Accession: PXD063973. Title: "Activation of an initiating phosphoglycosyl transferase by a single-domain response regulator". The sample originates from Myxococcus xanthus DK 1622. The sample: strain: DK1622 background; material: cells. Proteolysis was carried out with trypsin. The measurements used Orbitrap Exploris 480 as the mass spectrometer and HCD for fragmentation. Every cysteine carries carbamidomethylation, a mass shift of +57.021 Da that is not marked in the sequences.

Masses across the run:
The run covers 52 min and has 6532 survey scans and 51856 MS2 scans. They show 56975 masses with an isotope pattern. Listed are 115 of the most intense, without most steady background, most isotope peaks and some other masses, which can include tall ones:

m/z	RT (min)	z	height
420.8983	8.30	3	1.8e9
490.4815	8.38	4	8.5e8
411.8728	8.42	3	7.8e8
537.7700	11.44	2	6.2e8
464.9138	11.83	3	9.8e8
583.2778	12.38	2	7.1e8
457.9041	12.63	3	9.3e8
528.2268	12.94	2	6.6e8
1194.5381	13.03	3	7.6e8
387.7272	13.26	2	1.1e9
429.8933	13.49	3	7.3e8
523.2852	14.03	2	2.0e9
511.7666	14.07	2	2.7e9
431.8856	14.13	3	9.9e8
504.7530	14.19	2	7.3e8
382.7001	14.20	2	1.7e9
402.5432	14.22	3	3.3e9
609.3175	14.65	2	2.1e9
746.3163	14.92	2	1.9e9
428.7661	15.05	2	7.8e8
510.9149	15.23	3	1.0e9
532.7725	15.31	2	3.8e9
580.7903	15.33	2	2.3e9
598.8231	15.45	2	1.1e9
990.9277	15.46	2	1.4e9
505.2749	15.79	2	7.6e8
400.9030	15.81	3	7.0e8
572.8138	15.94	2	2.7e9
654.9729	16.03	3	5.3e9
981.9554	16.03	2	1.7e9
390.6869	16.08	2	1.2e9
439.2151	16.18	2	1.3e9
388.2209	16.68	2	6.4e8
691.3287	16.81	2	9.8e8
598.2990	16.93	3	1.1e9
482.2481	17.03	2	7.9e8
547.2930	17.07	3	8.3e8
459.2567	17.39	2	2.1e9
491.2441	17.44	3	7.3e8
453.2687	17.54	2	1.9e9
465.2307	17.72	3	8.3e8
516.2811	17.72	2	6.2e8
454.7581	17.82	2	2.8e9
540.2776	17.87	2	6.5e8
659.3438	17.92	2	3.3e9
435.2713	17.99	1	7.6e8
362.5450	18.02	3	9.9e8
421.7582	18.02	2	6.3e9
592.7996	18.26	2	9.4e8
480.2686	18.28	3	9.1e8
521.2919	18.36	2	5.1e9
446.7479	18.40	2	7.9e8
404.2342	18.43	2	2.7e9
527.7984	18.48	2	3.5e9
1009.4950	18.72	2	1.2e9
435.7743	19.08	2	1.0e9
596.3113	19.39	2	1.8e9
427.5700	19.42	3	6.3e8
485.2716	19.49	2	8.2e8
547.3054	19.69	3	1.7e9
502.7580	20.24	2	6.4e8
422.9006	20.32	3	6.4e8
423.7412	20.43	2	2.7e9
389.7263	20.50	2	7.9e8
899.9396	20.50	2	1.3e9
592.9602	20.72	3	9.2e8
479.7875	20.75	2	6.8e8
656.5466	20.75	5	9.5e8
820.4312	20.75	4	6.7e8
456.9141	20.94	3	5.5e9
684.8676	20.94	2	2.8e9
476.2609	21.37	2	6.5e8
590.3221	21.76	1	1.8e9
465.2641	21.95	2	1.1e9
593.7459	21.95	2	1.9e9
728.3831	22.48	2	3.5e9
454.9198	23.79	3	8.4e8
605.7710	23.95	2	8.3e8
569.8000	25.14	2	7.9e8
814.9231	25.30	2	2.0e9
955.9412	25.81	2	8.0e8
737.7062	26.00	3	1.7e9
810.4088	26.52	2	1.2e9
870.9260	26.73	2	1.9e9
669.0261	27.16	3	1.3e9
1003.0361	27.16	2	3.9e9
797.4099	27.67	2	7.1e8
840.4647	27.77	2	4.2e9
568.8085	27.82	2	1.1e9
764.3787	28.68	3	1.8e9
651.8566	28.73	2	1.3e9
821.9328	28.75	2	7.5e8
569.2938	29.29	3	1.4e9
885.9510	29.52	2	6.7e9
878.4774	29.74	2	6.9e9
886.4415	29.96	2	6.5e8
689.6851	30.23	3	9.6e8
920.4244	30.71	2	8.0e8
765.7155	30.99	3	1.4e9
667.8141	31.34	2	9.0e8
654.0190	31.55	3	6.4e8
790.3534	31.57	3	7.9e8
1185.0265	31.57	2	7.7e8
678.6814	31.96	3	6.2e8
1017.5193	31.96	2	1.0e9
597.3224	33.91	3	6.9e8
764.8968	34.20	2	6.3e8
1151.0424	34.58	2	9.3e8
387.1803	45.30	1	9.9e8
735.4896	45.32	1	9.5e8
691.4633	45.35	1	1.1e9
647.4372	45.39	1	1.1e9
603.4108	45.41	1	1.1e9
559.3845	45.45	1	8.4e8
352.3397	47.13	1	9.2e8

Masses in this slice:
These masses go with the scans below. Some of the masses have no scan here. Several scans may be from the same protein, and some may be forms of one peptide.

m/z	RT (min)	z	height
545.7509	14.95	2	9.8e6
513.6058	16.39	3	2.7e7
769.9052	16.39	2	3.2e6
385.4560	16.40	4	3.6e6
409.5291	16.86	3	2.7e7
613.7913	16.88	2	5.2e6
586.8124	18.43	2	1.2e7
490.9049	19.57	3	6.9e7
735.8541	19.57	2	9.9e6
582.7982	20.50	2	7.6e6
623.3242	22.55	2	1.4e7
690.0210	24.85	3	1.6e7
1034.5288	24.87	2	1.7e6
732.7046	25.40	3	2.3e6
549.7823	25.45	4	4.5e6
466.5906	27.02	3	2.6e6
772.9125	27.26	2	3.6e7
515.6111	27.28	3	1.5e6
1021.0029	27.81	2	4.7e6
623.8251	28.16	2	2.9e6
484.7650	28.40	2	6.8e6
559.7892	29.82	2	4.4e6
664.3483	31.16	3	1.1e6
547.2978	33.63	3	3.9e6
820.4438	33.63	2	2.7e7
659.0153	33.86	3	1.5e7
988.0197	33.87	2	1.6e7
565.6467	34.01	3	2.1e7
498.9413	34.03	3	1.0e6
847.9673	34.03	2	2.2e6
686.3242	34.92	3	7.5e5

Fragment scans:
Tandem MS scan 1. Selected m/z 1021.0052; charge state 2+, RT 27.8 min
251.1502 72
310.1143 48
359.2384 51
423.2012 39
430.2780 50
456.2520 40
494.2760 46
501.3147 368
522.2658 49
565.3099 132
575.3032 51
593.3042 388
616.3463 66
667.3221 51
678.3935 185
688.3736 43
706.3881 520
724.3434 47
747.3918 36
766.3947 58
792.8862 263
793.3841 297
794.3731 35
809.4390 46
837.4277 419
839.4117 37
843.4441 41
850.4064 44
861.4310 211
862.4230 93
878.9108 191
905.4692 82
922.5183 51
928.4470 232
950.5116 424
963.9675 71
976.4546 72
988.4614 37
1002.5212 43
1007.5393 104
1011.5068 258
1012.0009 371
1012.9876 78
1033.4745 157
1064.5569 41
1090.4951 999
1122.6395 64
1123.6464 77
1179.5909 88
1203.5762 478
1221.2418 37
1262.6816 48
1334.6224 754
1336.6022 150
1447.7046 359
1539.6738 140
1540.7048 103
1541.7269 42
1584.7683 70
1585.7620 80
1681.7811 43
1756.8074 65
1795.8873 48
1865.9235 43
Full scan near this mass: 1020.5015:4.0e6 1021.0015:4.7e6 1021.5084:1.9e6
Call: LAVGDHLMLGGDNMDAALAR at M+1, probability 0.99
From: Heat shock protein 70 family protein (MXAN_5323, Q1D1K0)
Interpreted peaks:
y3 359.2384
y4 430.2780
y5 501.3147
y6 616.3463
y7 747.3918
y8 861.4310
y9 976.4546
y10 1033.4745
y11 1090.4951
y12 1203.5762
y13 1334.6224
y14 1447.7046
y14²⁺ 724.3434
y15 1584.7683
y15²⁺ 792.8862
y16²⁺ 850.4064
y17 1756.8074
y17²⁺ 878.9108
y18²⁺ 928.4470
y19²⁺ 963.9675
b5 456.2520
b6 593.3042
b7 706.3881
b8 837.4277
b9 950.5116
b10 1007.5393
b11 1064.5569
b12 1179.5909
b15 1539.6738
b17 1681.7811
b19 1865.9235
b6-H2O 575.3032
b7-H2O 688.3736
a6 565.3099
a7 678.3935
a8 809.4390
a9 922.5183
precursor-H2O²⁺ 1011.5068
precursor-NH3²⁺ 1012.0009
int. HL 251.1502
int. GDH 310.1143
int. GDHL 423.2012
y15²⁺ 13C 793.3841
y15 13C 1585.7620

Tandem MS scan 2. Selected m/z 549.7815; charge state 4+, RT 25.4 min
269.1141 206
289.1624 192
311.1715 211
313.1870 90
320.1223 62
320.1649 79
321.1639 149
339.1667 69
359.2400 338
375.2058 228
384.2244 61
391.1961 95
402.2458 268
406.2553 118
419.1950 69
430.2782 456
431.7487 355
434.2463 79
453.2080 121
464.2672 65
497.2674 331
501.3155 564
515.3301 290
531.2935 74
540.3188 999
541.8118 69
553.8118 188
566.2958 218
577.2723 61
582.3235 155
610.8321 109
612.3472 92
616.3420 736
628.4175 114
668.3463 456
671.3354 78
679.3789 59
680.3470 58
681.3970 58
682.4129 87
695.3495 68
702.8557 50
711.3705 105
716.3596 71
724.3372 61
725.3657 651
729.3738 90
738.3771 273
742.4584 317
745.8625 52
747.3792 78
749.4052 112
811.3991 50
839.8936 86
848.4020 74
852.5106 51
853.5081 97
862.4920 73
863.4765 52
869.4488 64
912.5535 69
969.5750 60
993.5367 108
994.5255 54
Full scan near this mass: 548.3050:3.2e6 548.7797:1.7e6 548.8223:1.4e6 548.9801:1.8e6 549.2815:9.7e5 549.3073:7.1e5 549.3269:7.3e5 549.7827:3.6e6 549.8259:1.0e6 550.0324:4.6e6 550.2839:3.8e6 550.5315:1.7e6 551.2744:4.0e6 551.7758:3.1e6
Call: RLAVGDHLMLGGDNMDAALAR, probability 0.99
From: Heat shock protein 70 family protein (MXAN_5323, Q1D1K0)
Interpreted peaks:
y3 359.2400
y4 430.2782
y5 501.3155
y6 616.3420
y7 747.3792
b6 612.3472
b7 749.4052
b7²⁺ 375.2058
b8 862.4920
b8²⁺ 431.7487
b9 993.5367
b9²⁺ 497.2674
b10²⁺ 553.8118
b11²⁺ 582.3235
b12²⁺ 610.8321
b13²⁺ 668.3463
b14²⁺ 725.3657
b16²⁺ 848.4020
y7-H2O 729.3738
b14-H2O²⁺ 716.3596
b16-NH3²⁺ 839.8936

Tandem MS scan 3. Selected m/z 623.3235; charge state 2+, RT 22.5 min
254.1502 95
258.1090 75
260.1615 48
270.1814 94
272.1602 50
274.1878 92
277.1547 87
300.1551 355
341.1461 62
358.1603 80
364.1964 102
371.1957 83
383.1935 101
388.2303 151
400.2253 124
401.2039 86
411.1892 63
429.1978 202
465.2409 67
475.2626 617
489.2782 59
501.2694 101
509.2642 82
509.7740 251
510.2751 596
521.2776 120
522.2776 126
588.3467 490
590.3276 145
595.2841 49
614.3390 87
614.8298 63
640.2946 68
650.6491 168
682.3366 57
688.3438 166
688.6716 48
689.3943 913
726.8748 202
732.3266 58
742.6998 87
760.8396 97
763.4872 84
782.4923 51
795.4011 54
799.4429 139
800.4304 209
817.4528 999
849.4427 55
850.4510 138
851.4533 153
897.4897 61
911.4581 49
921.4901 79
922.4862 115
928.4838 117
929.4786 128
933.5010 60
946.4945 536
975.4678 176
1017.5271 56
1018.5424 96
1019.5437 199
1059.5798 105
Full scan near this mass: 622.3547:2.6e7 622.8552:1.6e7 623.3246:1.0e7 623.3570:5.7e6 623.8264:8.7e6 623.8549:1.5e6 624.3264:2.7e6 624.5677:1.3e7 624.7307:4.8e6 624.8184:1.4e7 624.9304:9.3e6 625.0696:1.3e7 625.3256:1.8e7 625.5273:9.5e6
Call: ADLEQTLSNVR, probability 0.99
From: Heat shock protein 70 family protein (MXAN_5323, Q1D1K0)
Interpreted peaks:
y2 274.1878
y3 388.2303
y4 475.2626
y5 588.3467
y6 689.3943
y7 817.4528
y8 946.4945
y9 1059.5798
b3 300.1551
b4 429.1978
y7-H2O 799.4429
y7-NH3 800.4304
y7-H2O²⁺ 400.2253
y8-H2O 928.4838
y8-NH3²⁺ 465.2409
b4-H2O 411.1892
b6-H2O 640.2946
a3 272.1602
a4 401.2039
int. EQ 258.1090
int. DLE 358.1603
int. LEQ 371.1957

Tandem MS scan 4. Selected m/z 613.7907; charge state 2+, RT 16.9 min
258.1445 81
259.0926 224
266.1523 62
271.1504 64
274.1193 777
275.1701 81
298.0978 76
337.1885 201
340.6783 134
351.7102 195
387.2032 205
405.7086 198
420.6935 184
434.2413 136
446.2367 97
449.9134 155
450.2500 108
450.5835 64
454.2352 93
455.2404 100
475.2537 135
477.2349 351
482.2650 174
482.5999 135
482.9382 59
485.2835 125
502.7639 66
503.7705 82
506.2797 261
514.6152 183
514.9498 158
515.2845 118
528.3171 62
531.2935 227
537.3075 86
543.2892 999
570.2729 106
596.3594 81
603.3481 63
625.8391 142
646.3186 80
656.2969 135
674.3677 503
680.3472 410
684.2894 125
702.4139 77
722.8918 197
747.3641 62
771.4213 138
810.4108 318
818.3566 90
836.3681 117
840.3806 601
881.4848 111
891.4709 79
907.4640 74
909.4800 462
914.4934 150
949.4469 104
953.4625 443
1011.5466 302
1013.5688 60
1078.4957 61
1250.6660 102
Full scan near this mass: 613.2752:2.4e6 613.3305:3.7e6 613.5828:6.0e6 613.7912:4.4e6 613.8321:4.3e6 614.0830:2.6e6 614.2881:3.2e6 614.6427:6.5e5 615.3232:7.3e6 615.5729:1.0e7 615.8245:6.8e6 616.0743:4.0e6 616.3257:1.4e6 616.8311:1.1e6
Call: SWLCHPGVDR, probability 0.99
From: Heat shock protein 70 family protein (MXAN_5323, Q1D1K0)
Interpreted peaks:
y4 446.2367
y5 543.2892
y6 680.3472
y6²⁺ 340.6783
y7 840.3806
y7²⁺ 420.6935
y8 953.4625
y8²⁺ 477.2349
y9²⁺ 570.2729
b2 274.1193
b3 387.2032
b5 684.2894
a5 656.2969
Looks chimeric with: KHASLTGDVPPPPAAPPDVKAEQK [z=4] - y2 275.1701, y4 475.2537, y5 603.3481, y6 702.4139, b8 810.4108, b9 909.4800, y8 914.4934, y9 1011.5466

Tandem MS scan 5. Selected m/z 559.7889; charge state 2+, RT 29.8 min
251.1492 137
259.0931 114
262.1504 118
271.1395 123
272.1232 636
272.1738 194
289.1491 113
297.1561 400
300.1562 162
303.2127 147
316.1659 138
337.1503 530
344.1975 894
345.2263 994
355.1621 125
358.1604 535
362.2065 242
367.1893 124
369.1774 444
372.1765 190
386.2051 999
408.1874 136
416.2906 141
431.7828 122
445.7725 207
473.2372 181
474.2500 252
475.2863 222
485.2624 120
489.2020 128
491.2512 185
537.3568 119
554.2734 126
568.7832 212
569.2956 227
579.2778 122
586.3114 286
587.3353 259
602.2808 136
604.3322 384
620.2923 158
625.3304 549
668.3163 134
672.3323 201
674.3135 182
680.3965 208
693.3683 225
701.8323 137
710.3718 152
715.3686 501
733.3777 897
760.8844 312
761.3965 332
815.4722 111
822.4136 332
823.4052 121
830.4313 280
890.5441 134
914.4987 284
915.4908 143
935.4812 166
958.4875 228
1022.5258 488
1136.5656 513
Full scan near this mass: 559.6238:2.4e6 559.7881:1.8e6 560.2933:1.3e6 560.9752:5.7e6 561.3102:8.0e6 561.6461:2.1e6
Call: FTLLEEPQAA, probability 0.99
From: Heat shock protein 70 family protein (MXAN_5323, Q1D1K0)
Interpreted peaks:
y3 289.1491
y4 386.2051
b3 362.2065
b4 475.2863
b5 604.3322
b6 733.3777
b7 830.4313
b8 958.4875
y3-H2O 271.1395
y3-NH3 272.1232
y4-NH3 369.1774
b3-H2O 344.1975
b6-H2O 715.3686
int. PQA 297.1561
int. EPQ-H2O 337.1503
int. EPQ 355.1621
int. LEE 372.1765
int. LLEE 485.2624

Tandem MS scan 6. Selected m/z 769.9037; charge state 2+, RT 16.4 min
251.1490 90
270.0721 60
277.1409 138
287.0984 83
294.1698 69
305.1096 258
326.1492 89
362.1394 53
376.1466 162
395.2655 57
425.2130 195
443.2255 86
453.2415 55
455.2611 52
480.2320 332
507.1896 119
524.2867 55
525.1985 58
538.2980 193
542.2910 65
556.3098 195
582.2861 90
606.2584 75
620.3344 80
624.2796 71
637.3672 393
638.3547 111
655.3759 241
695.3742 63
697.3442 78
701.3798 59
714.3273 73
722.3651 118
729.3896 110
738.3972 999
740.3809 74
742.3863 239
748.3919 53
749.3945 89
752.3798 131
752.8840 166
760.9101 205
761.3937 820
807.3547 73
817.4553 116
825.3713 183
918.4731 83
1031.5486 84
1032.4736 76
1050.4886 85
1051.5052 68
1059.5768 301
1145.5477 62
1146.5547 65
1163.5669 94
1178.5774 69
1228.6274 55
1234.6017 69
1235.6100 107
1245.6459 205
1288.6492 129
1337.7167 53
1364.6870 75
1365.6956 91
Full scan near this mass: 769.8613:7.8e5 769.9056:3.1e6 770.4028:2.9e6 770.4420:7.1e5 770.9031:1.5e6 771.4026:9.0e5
Against scan 3, this peptide measures about 293.16 Da heavier. The peaks in common include that scan's y7 and y9. Shifted by that mass: that scan's b4 to 722.3651 (b6 here).
Call: HRADLEQTLSNVR, probability 0.90
From: Heat shock protein 70 family protein (MXAN_5323, Q1D1K0)
Interpreted peaks:
y7 817.4553
y9 1059.5768
y11 1245.6459
y12²⁺ 701.3798
b2 294.1698
b4 480.2320
b6 722.3651
b12 1364.6870
y11-NH3 1228.6274
b2-NH3 277.1409
precursor-H2O²⁺ 760.9101
precursor-NH3²⁺ 761.3937
b12 13C 1365.6956

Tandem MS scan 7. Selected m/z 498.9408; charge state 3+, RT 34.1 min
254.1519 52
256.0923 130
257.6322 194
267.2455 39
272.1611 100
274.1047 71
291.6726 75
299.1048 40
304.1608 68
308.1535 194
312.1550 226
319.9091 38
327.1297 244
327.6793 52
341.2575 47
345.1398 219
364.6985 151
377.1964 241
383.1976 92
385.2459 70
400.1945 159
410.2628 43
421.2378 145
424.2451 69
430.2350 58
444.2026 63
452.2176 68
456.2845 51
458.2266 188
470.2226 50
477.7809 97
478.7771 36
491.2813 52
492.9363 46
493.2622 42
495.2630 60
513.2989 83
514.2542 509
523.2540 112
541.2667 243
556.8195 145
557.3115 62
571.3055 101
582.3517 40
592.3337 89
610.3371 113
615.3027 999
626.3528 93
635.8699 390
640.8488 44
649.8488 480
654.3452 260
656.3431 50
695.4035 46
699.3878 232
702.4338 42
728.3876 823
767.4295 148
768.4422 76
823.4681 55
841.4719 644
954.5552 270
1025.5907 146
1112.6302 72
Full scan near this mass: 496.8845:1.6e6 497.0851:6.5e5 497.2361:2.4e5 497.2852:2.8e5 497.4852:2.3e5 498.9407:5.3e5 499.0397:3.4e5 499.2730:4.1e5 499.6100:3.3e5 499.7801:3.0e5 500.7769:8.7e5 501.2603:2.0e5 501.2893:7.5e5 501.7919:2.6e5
Call: PVDASALLLTHMAR, probability 0.99
From: Heat shock protein 70 family protein (MXAN_5323, Q1D1K0)
Interpreted peaks:
y3 377.1964
y4 514.2542
y4²⁺ 257.6322
y5 615.3027
y5²⁺ 308.1535
y6 728.3876
y6²⁺ 364.6985
y7 841.4719
y7²⁺ 421.2378
y8 954.5552
y8²⁺ 477.7809
y9 1025.5907
y9²⁺ 513.2989
y10 1112.6302
y10²⁺ 556.8195
y11²⁺ 592.3337
y12²⁺ 649.8488
y13²⁺ 699.3878
b3 312.1550
b5 470.2226
b6 541.2667
b7 654.3452
b8 767.4295
y7-H2O 823.4681
y12-H2O²⁺ 640.8488
b5-H2O 452.2176
b6-H2O 523.2540
a7 626.3528
precursor-H2O³⁺ 492.9363
precursor-NH3³⁺ 493.2622
int. SAL-H2O 254.1519
int. DAS-H2O 256.0923
int. SAL 272.1611
int. DAS 274.1047
int. DASA 345.1398
int. SALL 385.2459

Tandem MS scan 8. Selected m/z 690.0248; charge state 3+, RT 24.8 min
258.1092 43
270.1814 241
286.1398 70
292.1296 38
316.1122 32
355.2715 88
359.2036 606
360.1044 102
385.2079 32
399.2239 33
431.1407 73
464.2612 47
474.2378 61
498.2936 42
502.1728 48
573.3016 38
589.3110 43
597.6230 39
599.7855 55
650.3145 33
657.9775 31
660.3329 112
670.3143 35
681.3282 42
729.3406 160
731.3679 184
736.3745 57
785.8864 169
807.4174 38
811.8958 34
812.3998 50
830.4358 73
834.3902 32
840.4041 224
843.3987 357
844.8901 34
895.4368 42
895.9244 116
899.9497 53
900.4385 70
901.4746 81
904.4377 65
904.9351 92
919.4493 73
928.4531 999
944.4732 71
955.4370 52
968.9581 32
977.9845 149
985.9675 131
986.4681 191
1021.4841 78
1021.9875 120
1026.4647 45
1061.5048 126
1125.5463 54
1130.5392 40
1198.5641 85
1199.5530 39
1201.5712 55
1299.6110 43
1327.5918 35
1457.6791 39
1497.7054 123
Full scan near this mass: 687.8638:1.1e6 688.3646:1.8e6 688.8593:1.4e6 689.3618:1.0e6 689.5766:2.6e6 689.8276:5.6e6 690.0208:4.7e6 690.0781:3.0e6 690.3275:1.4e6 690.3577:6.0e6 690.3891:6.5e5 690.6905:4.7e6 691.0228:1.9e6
Call: IVGIDLGTTHCAVASVDPSR, probability 0.90
From: Heat shock protein 70 family protein (MXAN_5323, Q1D1K0)
Interpreted peaks:
y3 359.2036
y5 573.3016
y6 660.3329
y7 731.3679
y8 830.4358
y9 901.4746
y10 1061.5048
y11 1198.5641
y11²⁺ 599.7855
y12 1299.6110
y12²⁺ 650.3145
y14 1457.6791
y14²⁺ 729.3406
y15²⁺ 785.8864
y16²⁺ 843.3987
y17²⁺ 899.9497
y18²⁺ 928.4531
y19²⁺ 977.9845
b3 270.1814
b5 498.2936
y16-H2O²⁺ 834.3902
y18-H2O²⁺ 919.4493
int. GID 286.1398
int. VGID 385.2079
Looks chimeric with: AVIDEDAAYQGGVQHAADHAFWVER [z=4] - b4 399.2239, y4 589.3110, y5 736.3745, y6 807.4174, y7 944.4732, y9 1130.5392, y10 1201.5712

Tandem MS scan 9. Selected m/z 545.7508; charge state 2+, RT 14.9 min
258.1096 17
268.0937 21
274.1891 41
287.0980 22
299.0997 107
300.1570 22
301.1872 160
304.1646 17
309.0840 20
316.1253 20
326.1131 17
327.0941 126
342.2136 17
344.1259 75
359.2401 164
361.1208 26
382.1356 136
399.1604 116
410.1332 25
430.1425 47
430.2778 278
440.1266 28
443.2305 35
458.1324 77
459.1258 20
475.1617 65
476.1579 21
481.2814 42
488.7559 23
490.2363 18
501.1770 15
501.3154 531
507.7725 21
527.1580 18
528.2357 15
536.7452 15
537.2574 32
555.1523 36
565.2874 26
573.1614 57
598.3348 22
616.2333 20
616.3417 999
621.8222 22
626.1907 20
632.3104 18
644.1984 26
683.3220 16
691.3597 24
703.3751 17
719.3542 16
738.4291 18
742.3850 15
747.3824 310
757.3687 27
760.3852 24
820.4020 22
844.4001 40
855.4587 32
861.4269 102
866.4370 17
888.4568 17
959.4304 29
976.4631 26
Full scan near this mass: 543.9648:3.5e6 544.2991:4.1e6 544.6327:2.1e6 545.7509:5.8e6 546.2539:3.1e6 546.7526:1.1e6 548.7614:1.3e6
Relative to scan 2, this peptide measures about 1105.61 Da lighter. The peaks in common include that scan's y3, y4, y5, y6 and y7.
Call: GGDNMDAALAR, probability 0.99
From: Heat shock protein 70 family protein (MXAN_5323, Q1D1K0)
Interpreted peaks:
y3 359.2401
y4 430.2778
y5 501.3154
y6 616.3417
y7 747.3824
y8 861.4269
b5 475.1617
y3-NH3 342.2136
y6-H2O 598.3348
y8-NH3 844.4001
y9-NH3 959.4304
b4-H2O 326.1131
b4-NH3 327.0941
b5-NH3 458.1324
b6-NH3 573.1614
b7-NH3 644.1984
precursor-H2O²⁺ 536.7452
int. DAA 258.1096
int. GDN 287.0980
int. DNM 361.1208

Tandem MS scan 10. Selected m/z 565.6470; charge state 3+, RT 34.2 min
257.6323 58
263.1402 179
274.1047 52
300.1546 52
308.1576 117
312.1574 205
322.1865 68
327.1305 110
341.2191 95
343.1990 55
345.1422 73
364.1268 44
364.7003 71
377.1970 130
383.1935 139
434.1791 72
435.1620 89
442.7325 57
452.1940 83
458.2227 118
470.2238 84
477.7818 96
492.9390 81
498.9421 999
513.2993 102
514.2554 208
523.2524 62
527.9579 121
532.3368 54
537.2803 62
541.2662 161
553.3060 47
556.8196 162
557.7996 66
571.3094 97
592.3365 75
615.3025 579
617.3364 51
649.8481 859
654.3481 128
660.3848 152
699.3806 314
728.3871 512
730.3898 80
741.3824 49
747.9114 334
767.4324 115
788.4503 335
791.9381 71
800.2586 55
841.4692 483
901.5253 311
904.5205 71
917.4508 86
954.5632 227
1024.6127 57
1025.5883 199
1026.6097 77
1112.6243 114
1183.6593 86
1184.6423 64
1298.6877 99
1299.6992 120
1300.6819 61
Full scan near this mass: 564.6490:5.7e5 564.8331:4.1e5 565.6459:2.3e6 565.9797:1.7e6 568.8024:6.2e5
Compared with scan 7, the neutral mass is about 200.12 Da heavier. The two peak together, so the shorter may have broken off the longer in the ion source. Shared peaks include scan 7's y8²⁺, y9, y9²⁺, y10, y10²⁺, y11²⁺, y12²⁺ and y13²⁺. Moved by the same mass: that scan's b6 to 741.3824 (b8 here).
Call: LSPVDASALLLTHMAR, probability 0.99
From: Heat shock protein 70 family protein (MXAN_5323, Q1D1K0)
Interpreted peaks:
y3 377.1970
y4 514.2554
y4²⁺ 257.6323
y5 615.3025
y5²⁺ 308.1576
y6 728.3871
y6²⁺ 364.7003
y7 841.4692
y8 954.5632
y8²⁺ 477.7818
y9 1025.5883
y9²⁺ 513.2993
y10 1112.6243
y10²⁺ 556.8196
y11 1183.6593
y11²⁺ 592.3365
y12 1298.6877
y12²⁺ 649.8481
y13²⁺ 699.3806
y14²⁺ 747.9114
y14³⁺ 498.9421
b8 741.3824
int. DAS 274.1047
int. PVD 312.1574
int. ASAL 343.1990
int. DASA 345.1422
int. PVDA 383.1935
int. PVDAS 470.2238
y12 13C 1299.6992

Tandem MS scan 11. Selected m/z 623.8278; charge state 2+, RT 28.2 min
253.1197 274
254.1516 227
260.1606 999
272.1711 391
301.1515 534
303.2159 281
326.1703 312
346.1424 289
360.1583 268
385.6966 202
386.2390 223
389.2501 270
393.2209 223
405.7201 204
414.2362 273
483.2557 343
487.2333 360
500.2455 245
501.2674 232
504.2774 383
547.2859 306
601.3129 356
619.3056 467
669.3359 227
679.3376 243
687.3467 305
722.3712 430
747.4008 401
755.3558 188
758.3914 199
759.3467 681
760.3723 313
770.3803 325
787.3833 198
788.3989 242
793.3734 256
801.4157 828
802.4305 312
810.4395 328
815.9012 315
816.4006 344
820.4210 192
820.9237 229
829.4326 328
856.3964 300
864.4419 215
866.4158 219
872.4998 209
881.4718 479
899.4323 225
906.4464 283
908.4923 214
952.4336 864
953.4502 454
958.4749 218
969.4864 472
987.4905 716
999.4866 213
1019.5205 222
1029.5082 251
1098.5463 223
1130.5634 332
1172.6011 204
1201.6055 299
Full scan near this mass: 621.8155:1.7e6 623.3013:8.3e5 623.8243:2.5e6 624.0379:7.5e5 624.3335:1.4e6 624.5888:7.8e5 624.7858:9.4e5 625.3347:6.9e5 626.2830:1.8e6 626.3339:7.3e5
Call: LSATQWTQAIQ, probability 0.70
From: Heat shock protein 70 family protein (MXAN_5323, Q1D1K0), if the peptide is right
Interpreted peaks:
y2 260.1606
b5 501.2674
b6 687.3467
b7 788.3989
b9 987.4905
y9-NH3 1029.5082
b3-H2O 254.1516
b5-H2O 483.2557
b6-H2O 669.3359
b7-H2O 770.3803
b8-NH3 899.4323
b9-H2O 969.4864
int. ATQ 301.1515
int. TQAI 414.2362
int. ATQW 487.2333

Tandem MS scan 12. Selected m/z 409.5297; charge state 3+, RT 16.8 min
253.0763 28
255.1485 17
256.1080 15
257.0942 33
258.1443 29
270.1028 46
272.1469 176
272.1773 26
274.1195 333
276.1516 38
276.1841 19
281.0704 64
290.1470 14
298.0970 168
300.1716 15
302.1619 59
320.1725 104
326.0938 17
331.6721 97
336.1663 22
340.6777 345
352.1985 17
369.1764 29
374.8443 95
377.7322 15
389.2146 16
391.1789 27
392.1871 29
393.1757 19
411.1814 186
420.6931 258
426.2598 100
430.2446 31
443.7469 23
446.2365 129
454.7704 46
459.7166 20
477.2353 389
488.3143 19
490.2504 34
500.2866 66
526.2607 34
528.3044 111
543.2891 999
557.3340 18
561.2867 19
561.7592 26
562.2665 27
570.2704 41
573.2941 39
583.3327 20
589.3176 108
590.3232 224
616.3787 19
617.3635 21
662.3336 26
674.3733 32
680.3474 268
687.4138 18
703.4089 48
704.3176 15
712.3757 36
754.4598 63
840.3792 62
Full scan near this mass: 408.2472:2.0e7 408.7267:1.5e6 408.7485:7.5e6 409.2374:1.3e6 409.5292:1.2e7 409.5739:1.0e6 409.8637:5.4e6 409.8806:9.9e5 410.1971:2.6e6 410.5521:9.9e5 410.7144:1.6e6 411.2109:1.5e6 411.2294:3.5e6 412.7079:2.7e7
Same neutral mass as scan 4, in a different charge state and at about the same time. Shared peaks include that scan's y4, y5, y6, y6²⁺, y7, y7²⁺, y8²⁺ and y9²⁺.
Call: SWLCHPGVDR, probability 0.99
From: Heat shock protein 70 family protein (MXAN_5323, Q1D1K0)
Interpreted peaks:
y2 290.1470
y3 389.2146
y4 446.2365
y5 543.2891
y5²⁺ 272.1469
y6 680.3474
y6²⁺ 340.6777
y7 840.3792
y7²⁺ 420.6931
y8²⁺ 477.2353
y9²⁺ 570.2704
b2 274.1195
b6²⁺ 391.1789
y5-NH3 526.2607
y6-H2O 662.3336
y6-H2O²⁺ 331.6721
y9-NH3²⁺ 561.7592
b2-H2O 256.1080
int. CH-CO 270.1028
int. WL-CO 272.1773
int. CH 298.0970
int. WL 300.1716
int. PGVD 369.1764
int. LCH 411.1814

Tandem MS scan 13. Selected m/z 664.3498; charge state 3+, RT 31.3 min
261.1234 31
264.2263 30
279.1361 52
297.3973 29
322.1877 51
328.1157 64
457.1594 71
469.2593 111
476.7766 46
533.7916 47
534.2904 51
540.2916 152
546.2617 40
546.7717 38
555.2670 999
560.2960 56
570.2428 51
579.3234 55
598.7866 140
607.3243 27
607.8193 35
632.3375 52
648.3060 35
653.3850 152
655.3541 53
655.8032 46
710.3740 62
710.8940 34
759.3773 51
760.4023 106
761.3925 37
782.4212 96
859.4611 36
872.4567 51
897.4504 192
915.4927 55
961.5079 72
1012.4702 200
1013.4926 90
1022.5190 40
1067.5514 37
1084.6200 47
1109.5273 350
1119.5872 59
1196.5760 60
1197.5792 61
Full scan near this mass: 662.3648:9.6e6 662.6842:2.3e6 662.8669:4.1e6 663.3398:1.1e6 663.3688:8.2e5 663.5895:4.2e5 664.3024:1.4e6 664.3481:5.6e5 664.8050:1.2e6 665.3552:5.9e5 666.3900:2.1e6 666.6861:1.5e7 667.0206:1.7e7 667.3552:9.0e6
Call: M(ox)ALQELGLPYVQDAAVTR, probability 0.90
From: Heat shock protein 70 family protein (MXAN_5323, Q1D1K0)
Interpreted peaks:
y6 632.3375
y7 760.4023
y8 859.4611
y9 1022.5190
y10 1119.5872
y10²⁺ 560.2960
b7 759.3773
b8 872.4567
y11-H2O²⁺ 607.8193

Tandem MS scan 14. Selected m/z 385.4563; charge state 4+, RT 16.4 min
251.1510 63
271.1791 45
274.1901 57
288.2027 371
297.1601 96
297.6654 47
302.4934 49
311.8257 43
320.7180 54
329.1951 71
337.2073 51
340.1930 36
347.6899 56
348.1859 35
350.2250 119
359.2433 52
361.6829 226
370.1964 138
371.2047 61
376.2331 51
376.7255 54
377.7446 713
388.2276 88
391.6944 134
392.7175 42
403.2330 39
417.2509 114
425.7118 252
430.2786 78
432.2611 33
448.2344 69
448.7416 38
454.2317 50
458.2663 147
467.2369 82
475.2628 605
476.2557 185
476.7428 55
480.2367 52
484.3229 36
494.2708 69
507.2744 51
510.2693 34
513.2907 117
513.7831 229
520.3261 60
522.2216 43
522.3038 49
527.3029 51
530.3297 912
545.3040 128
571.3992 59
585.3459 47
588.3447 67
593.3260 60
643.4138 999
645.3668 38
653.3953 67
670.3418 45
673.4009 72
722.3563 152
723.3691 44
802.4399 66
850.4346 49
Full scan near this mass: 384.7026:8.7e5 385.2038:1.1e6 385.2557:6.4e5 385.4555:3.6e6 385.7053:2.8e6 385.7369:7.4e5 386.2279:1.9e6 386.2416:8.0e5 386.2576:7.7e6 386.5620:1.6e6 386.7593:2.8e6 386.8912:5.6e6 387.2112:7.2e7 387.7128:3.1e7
Relative to scan 3, this peptide measures about 293.16 Da heavier. Shared peaks include scan 3's y2, y3, y4 and y5. Moved by the same mass: that scan's b3 to 593.3260 (b5 here), b4 to 722.3563 (b6 here).
Call: HRADLEQTLSNVR, probability 0.99
From: Heat shock protein 70 family protein (MXAN_5323, Q1D1K0)
Interpreted peaks:
y2 274.1901
y3 388.2276
y4 475.2628
y5 588.3447
b4 480.2367
b5 593.3260
b5²⁺ 297.1601
b6 722.3563
b6²⁺ 361.6829
b7²⁺ 425.7118
y3-NH3 371.2047
b8-H2O²⁺ 467.2369
a3 337.2073
Looks chimeric with: LQIEKDALAR [z=3] - y3 359.2433, y4 430.2786, y5 545.3040, y6 673.4009, y7 802.4399

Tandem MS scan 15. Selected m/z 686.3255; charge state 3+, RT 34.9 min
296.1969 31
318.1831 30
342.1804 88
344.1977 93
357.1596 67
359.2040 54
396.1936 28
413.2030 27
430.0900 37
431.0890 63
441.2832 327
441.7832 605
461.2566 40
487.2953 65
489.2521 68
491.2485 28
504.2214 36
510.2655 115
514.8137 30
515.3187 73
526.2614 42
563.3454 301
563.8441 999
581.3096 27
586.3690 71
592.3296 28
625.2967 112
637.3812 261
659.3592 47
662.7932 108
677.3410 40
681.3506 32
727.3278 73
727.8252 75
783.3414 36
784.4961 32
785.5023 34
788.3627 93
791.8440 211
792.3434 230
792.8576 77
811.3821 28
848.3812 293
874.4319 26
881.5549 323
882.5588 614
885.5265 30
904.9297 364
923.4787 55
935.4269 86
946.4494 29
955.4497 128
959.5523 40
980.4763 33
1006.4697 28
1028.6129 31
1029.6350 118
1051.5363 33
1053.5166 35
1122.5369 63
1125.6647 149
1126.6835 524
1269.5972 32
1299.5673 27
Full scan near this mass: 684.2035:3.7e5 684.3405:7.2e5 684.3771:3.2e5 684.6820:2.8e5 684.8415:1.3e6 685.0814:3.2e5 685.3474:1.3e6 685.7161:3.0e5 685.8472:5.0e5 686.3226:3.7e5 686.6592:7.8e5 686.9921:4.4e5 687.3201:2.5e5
Call: FTLLEEPQAAFYDYTAR, carrying a sodium ion in place of a proton (+21.982 Da) at an undetermined site, probability 0.90
From: Heat shock protein 70 family protein (MXAN_5323, Q1D1K0)
Interpreted peaks:
y4 510.2655
y5 625.2967
y6 788.3627
y7 935.4269
y8 1006.4697
y12²⁺ 727.3278
y13²⁺ 791.8440
y14²⁺ 848.3812
y15²⁺ 904.9297
y16²⁺ 955.4497
b8 980.4763
b10 1122.5369
b11 1269.5972
y13-NH3²⁺ 783.3414
y16-H2O²⁺ 946.4494
b3-H2O 344.1977
y12²⁺ 13C 727.8252
y13²⁺ 13C 792.3434

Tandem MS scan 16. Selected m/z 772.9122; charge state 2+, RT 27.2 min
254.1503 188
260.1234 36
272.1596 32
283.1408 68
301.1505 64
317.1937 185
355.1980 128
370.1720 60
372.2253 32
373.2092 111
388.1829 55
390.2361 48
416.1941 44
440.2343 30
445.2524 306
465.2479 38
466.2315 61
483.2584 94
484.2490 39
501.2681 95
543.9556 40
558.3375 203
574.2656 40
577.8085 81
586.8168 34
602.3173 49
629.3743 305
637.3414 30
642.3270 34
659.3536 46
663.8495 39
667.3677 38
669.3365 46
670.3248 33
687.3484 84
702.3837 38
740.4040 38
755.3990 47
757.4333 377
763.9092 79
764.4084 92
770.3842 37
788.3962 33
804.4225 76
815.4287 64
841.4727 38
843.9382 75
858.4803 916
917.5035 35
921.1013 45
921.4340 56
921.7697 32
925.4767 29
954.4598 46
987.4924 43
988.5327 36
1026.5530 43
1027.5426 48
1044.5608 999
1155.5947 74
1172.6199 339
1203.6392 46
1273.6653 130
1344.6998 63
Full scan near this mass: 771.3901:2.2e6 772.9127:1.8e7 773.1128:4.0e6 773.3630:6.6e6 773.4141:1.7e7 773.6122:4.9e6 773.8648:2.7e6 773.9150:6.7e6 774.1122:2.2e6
Call: LSATQWTQAIQAAR, probability 0.99
From: Heat shock protein 70 family protein (MXAN_5323, Q1D1K0)
Interpreted peaks:
y3 317.1937
y4 445.2524
y5 558.3375
y6 629.3743
y7 757.4333
y8 858.4803
y9 1044.5608
y10 1172.6199
y10²⁺ 586.8168
y11 1273.6653
y11²⁺ 637.3414
y12 1344.6998
b3 272.1596
b4 373.2092
b5 501.2681
b6 687.3484
b7 788.3962
b9 987.4924
y7-NH3 740.4040
y9-H2O 1026.5530
y9-NH3 1027.5426
y10-NH3 1155.5947
y10-H2O²⁺ 577.8085
y12-H2O²⁺ 663.8495
b3-H2O 254.1503
b4-H2O 355.1980
b5-H2O 483.2584
b6-H2O 669.3365
b6-NH3 670.3248
b7-H2O 770.3842
a6 659.3536
precursor-H2O²⁺ 763.9092
precursor-NH3²⁺ 764.4084
int. SAT 260.1234
int. ATQ-H2O 283.1408
int. ATQ 301.1505
int. SATQ 388.1829
int. TQW 416.1941

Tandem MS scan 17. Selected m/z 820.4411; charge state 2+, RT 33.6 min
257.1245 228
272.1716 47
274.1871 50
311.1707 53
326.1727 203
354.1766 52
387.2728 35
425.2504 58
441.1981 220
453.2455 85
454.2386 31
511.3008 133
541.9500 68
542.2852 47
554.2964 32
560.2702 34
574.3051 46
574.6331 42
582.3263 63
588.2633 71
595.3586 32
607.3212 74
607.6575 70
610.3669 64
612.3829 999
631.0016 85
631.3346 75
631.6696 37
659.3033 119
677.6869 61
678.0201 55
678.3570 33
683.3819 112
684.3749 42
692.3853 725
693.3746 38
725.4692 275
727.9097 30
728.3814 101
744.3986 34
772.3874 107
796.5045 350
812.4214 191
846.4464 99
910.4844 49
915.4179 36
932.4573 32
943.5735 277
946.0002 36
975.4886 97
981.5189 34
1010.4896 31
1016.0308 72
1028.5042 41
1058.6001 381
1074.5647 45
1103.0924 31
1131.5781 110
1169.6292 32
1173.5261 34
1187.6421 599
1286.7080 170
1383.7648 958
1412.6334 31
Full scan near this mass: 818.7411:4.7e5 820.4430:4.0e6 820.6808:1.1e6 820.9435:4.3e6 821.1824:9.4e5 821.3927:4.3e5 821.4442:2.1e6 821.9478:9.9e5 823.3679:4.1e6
Call: GAGAPVEDFALPQLVR, probability 0.99
From: Heat shock protein 70 family protein (MXAN_5323, Q1D1K0)
Interpreted peaks:
y2 274.1871
y3 387.2728
y5 612.3829
y6 725.4692
y7 796.5045
y8 943.5735
y9 1058.6001
y10 1187.6421
y11 1286.7080
y12 1383.7648
y12²⁺ 692.3853
y13²⁺ 727.9097
b4 257.1245
b5 354.1766
b6 453.2455
b10 915.4179
b11 1028.5042
y5-NH3 595.3586
y10-H2O 1169.6292
y12-H2O²⁺ 683.3819
b11-H2O 1010.4896
a6 425.2504
int. PVE 326.1727
int. PVED 441.1981
int. PVEDF 588.2633
int. PVEDFA 659.3033
Looks chimeric with: RGQGPETTIVHHAAPAPVAASVGVEYTAPAAPR [z=4] - y2 272.1716, y5 511.3008, y8 846.4464, y9 975.4886, y10 1074.5647, y11 1131.5781

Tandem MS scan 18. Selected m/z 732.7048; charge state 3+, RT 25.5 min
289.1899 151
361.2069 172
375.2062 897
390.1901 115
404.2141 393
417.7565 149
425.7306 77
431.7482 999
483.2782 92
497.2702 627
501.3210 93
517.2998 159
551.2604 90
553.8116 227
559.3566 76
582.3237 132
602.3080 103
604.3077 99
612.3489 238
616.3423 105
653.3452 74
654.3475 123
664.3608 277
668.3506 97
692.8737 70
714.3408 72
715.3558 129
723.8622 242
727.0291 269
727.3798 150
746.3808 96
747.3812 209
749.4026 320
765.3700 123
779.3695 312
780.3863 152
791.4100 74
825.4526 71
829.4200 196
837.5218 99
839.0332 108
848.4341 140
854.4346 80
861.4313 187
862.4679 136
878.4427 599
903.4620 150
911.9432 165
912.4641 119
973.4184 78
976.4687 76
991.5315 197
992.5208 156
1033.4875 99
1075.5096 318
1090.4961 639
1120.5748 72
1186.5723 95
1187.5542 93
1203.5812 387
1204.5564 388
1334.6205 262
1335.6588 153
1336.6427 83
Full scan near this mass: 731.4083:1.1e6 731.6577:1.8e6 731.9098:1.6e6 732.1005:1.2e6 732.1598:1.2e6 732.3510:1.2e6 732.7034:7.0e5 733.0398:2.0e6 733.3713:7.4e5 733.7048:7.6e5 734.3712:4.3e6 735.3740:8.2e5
Same neutral mass as scan 2, at another charge and at about the same time. Shared peaks include that scan's b8²⁺, b9²⁺, b10²⁺, b11²⁺, b13²⁺, y5, y6 and y7.
Call: RLAVGDHLMLGGDNMDAALAR, probability 0.99
From: Heat shock protein 70 family protein (MXAN_5323, Q1D1K0)
Interpreted peaks:
y5 501.3210
y6 616.3423
y7 747.3812
y8 861.4313
y10 1033.4875
y11 1090.4961
y12 1203.5812
y13 1334.6205
b6 612.3489
b7 749.4026
b7²⁺ 375.2062
b8²⁺ 431.7482
b9²⁺ 497.2702
b10²⁺ 553.8116
b11²⁺ 582.3237
b13²⁺ 668.3506
y14-H2O²⁺ 715.3558
precursor-NH3³⁺ 727.0291

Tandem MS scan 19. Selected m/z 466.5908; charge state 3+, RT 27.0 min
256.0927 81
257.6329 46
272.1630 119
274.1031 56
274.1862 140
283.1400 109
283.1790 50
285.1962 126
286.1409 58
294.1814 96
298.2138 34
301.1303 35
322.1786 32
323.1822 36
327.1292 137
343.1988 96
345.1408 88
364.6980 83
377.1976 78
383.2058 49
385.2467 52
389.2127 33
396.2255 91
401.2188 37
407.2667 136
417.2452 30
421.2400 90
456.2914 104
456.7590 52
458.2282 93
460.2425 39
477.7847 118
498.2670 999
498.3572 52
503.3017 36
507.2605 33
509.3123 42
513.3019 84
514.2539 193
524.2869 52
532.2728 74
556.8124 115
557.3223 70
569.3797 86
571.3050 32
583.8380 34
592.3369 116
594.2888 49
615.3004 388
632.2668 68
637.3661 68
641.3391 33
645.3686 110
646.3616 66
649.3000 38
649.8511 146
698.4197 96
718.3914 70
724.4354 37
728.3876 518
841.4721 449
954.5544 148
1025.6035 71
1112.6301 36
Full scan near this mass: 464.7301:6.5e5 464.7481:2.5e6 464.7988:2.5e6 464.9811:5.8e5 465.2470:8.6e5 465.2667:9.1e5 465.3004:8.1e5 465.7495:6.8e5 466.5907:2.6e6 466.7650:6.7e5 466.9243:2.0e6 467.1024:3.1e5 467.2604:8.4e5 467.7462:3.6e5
Relative to scan 7, the neutral mass is about 97.05 Da lighter. Recurring here: that scan's y8, y8²⁺, y9, y9²⁺, y10, y10²⁺, y11²⁺ and y12²⁺.
Call: VDASALLLTHMAR, probability 0.99
From: Heat shock protein 70 family protein (MXAN_5323, Q1D1K0)
Interpreted peaks:
y3 377.1976
y4 514.2539
y4²⁺ 257.6329
y5 615.3004
y6 728.3876
y6²⁺ 364.6980
y7 841.4721
y7²⁺ 421.2400
y8 954.5544
y8²⁺ 477.7847
y9 1025.6035
y9²⁺ 513.3019
y10 1112.6301
y10²⁺ 556.8124
y11²⁺ 592.3369
y12²⁺ 649.8511
b3 286.1409
y12-NH3²⁺ 641.3391
int. DAS-H2O 256.0927
int. SAL 272.1630
int. DAS 274.1031
int. ALL 298.2138
int. ASAL 343.1988
int. DASA 345.1408
int. SALL 385.2467

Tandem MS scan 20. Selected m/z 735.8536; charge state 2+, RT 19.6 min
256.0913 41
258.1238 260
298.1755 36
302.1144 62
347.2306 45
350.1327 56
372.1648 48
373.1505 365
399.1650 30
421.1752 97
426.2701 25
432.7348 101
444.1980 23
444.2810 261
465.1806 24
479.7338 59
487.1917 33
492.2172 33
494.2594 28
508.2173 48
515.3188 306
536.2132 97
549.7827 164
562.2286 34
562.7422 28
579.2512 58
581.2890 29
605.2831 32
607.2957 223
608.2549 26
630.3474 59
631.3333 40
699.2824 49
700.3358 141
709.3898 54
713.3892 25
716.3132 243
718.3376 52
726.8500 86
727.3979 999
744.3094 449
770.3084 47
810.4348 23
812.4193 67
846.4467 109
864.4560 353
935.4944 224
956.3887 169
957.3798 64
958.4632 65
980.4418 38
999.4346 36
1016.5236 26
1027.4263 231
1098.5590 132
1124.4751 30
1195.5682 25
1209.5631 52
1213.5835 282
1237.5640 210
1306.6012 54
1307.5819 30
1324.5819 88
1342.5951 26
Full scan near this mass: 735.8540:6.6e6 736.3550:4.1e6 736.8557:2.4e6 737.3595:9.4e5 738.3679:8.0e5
Call: AWDYAHPDAPLSK, probability 0.99
From: Heat shock protein 70 family protein (MXAN_5323, Q1D1K0)
Interpreted peaks:
y3 347.2306
y4 444.2810
y5 515.3188
y6 630.3474
y7 727.3979
y8 864.4560
y8²⁺ 432.7348
y9 935.4944
y10 1098.5590
y10²⁺ 549.7827
y11 1213.5835
y11²⁺ 607.2957
y12²⁺ 700.3358
b2 258.1238
b3 373.1505
b4 536.2132
b6 744.3094
b8 956.3887
b9 1027.4263
b10 1124.4751
b10²⁺ 562.7422
b11 1237.5640
y4-H2O 426.2701
y7-H2O 709.3898
y8-H2O 846.4467
y11-H2O 1195.5682
a4 508.2173
a6 716.3132
a9 999.4346
a11 1209.5631
precursor-H2O²⁺ 726.8500
int. PLS 298.1755
int. WD 302.1144
int. DYA 350.1327
int. YAH 372.1648
int. DYAH 487.1917
int. PDAPL 494.2594
int. PDAPLS 581.2890

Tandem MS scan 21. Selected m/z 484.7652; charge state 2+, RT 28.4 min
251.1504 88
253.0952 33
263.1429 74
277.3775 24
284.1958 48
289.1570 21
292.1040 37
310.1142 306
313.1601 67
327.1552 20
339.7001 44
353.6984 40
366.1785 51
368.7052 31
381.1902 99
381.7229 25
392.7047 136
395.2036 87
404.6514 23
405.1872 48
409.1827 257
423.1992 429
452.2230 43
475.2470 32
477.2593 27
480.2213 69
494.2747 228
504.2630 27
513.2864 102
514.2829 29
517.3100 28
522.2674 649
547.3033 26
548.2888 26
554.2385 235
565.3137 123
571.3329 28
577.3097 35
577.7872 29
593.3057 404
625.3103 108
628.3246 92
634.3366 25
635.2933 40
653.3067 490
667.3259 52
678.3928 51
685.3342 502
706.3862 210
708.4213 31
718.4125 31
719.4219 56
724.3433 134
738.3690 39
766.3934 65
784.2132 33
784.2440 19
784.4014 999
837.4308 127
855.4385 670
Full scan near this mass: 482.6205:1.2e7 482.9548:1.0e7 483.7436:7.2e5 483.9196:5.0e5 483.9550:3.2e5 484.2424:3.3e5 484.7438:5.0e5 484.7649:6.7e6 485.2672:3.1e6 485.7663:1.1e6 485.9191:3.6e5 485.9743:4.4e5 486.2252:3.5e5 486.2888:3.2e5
Call: LAVGDHLML, probability 0.99
From: Heat shock protein 70 family protein (MXAN_5323, Q1D1K0)
Interpreted peaks:
y2 263.1429
y4 513.2864
y6 685.3342
y7 784.4014
y7²⁺ 392.7047
y8 855.4385
b3 284.1958
b6 593.3057
b7 706.3862
b7²⁺ 353.6984
b8 837.4308
y6-H2O 667.3259
y7-H2O 766.3934
a6 565.3137
a7 678.3928
int. HL 251.1504
int. DH 253.0952
int. GDH 310.1142
int. DHL 366.1785
int. VGDH 409.1827
int. GDHL 423.1992

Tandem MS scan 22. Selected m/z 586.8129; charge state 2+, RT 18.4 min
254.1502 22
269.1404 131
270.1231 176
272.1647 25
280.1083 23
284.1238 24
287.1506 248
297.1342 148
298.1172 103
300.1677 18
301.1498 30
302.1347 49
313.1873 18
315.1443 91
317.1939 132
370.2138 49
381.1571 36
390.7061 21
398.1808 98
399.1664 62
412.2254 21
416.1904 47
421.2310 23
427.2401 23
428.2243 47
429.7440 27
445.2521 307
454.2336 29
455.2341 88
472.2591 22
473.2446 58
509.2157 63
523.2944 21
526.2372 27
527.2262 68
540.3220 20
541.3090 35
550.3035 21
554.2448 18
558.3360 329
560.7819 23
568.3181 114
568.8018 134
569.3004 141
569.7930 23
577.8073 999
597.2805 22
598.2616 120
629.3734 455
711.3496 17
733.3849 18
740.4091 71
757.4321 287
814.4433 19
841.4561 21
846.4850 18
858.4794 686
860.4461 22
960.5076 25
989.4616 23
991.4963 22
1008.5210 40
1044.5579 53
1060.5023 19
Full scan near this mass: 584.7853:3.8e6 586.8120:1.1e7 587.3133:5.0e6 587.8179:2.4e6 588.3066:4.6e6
Relative to scan 16, this peptide measures about 372.20 Da lighter. Recurring here: scan 16's y3, y4, y5, y6, y7, y8 and y9. Moved by the same mass: scan 16's b6 to 315.1443 (b2 here), b7 to 416.1904 (b3 here).
Call: QWTQAIQAAR, probability 0.99
From: Heat shock protein 70 family protein (MXAN_5323, Q1D1K0)
Interpreted peaks:
y3 317.1939
y4 445.2521
y5 558.3360
y6 629.3734
y7 757.4321
y8 858.4794
y8²⁺ 429.7440
y9 1044.5579
b2 315.1443
b3 416.1904
y3-NH3 300.1677
y4-H2O 427.2401
y4-NH3 428.2243
y5-NH3 541.3090
y7-NH3 740.4091
y8-NH3 841.4561
y8-NH3²⁺ 421.2310
b2-H2O 297.1342
b2-NH3 298.1172
b3-H2O 398.1808
b3-NH3 399.1664
b4-H2O 526.2372
b4-NH3 527.2262
b5-H2O 597.2805
b5-NH3 598.2616
b6-NH3 711.3496
a2 287.1506
precursor-H2O²⁺ 577.8073
int. TQA 301.1498
int. QAI 313.1873

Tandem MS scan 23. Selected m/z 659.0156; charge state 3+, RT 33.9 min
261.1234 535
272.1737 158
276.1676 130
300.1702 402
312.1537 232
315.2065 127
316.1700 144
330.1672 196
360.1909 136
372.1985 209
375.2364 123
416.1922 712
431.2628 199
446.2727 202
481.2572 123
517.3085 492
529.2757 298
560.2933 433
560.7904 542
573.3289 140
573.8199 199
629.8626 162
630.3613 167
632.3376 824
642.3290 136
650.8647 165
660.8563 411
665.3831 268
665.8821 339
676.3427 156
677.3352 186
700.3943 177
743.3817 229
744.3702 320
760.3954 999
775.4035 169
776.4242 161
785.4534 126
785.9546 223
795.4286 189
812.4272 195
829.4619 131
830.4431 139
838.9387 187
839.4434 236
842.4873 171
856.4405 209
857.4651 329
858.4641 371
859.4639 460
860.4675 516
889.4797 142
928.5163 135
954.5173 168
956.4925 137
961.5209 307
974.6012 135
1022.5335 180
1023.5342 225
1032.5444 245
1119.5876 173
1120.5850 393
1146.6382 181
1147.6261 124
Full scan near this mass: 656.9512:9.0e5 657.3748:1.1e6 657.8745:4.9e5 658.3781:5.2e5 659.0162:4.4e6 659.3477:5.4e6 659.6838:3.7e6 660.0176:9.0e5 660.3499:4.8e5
Relative to scan 13, the neutral mass is about 16.00 Da lighter. Shared peaks include that scan's y6, y7, y8, y9, y10 and y10²⁺. Moved by the same mass: scan 13's b7 to 743.3817.
Call: MALQELGLPYVQDAAVTR, probability 0.99
From: Heat shock protein 70 family protein (MXAN_5323, Q1D1K0)
Interpreted peaks:
y2 276.1676
y3 375.2364
y4 446.2727
y5 517.3085
y6 632.3376
y7 760.3954
y8 859.4639
y9 1022.5335
y10 1119.5876
y10²⁺ 560.2933
y15²⁺ 830.4431
b3 316.1700
b7 743.3817
b8-NH3 839.4434
int. PYV 360.1909
y10²⁺ 13C 560.7904
y9 13C 1023.5342

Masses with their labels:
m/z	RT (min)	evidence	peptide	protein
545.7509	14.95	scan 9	GGDNMDAALAR	Heat shock protein 70 family protein (Q1D1K0)
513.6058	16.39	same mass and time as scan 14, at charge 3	HRADLEQTLSNVR	Heat shock protein 70 family protein (Q1D1K0)
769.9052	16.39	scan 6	HRADLEQTLSNVR	Heat shock protein 70 family protein (Q1D1K0)
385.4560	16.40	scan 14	HRADLEQTLSNVR	Heat shock protein 70 family protein (Q1D1K0)
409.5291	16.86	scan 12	SWLCHPGVDR	Heat shock protein 70 family protein (Q1D1K0)
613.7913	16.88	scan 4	SWLCHPGVDR	Heat shock protein 70 family protein (Q1D1K0)
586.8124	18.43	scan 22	QWTQAIQAAR	Heat shock protein 70 family protein (Q1D1K0)
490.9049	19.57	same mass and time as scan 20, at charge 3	AWDYAHPDAPLSK	Heat shock protein 70 family protein (Q1D1K0)
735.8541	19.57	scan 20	AWDYAHPDAPLSK	Heat shock protein 70 family protein (Q1D1K0)
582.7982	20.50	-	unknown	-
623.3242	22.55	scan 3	ADLEQTLSNVR	Heat shock protein 70 family protein (Q1D1K0)
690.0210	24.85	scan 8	IVGIDLGTTHCAVASVDPSR	Heat shock protein 70 family protein (Q1D1K0)
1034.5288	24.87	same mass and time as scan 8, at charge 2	IVGIDLGTTHCAVASVDPSR	Heat shock protein 70 family protein (Q1D1K0)
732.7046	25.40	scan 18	RLAVGDHLMLGGDNMDAALAR	Heat shock protein 70 family protein (Q1D1K0)
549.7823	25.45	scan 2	RLAVGDHLMLGGDNMDAALAR	Heat shock protein 70 family protein (Q1D1K0)
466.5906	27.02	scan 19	VDASALLLTHMAR	Heat shock protein 70 family protein (Q1D1K0)
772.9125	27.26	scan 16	LSATQWTQAIQAAR	Heat shock protein 70 family protein (Q1D1K0)
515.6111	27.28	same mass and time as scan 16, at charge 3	LSATQWTQAIQAAR	Heat shock protein 70 family protein (Q1D1K0)
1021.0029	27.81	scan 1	LAVGDHLMLGGDNMDAALAR at M+1	Heat shock protein 70 family protein (Q1D1K0)
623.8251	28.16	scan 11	LSATQWTQAIQ (uncertain)	Heat shock protein 70 family protein (Q1D1K0), if the peptide is right
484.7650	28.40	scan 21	LAVGDHLML	Heat shock protein 70 family protein (Q1D1K0)
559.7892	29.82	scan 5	FTLLEEPQAA	Heat shock protein 70 family protein (Q1D1K0)
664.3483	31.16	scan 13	M(ox)ALQELGLPYVQDAAVTR	Heat shock protein 70 family protein (Q1D1K0)
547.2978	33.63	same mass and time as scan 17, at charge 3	GAGAPVEDFALPQLVR	Heat shock protein 70 family protein (Q1D1K0)
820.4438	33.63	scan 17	GAGAPVEDFALPQLVR	Heat shock protein 70 family protein (Q1D1K0)
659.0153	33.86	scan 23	MALQELGLPYVQDAAVTR	Heat shock protein 70 family protein (Q1D1K0)
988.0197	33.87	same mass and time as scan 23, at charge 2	MALQELGLPYVQDAAVTR	Heat shock protein 70 family protein (Q1D1K0)
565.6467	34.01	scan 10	LSPVDASALLLTHMAR	Heat shock protein 70 family protein (Q1D1K0)
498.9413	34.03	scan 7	PVDASALLLTHMAR	Heat shock protein 70 family protein (Q1D1K0)
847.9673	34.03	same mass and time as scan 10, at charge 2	LSPVDASALLLTHMAR	Heat shock protein 70 family protein (Q1D1K0)
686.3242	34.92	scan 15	FTLLEEPQAAFYDYTAR + a sodium ion in place of a proton (+21.982 Da) (site open)	Heat shock protein 70 family protein (Q1D1K0)

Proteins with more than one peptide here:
- Scans 1, 2, 3, 4, 5, 6, 7, 8, 9, 10, 12, 13, 14, 15, 16, 17, 18, 19, 20, 21, 22 and 23: 18 peptides of Heat shock protein 70 family protein (MXAN_5323, Q1D1K0). These scans cover residues 3-38, 99-108, 124-152, 183-212, 242-262, 275-288 and 352-369 of its 925 residues. Scan 11 may belong here too.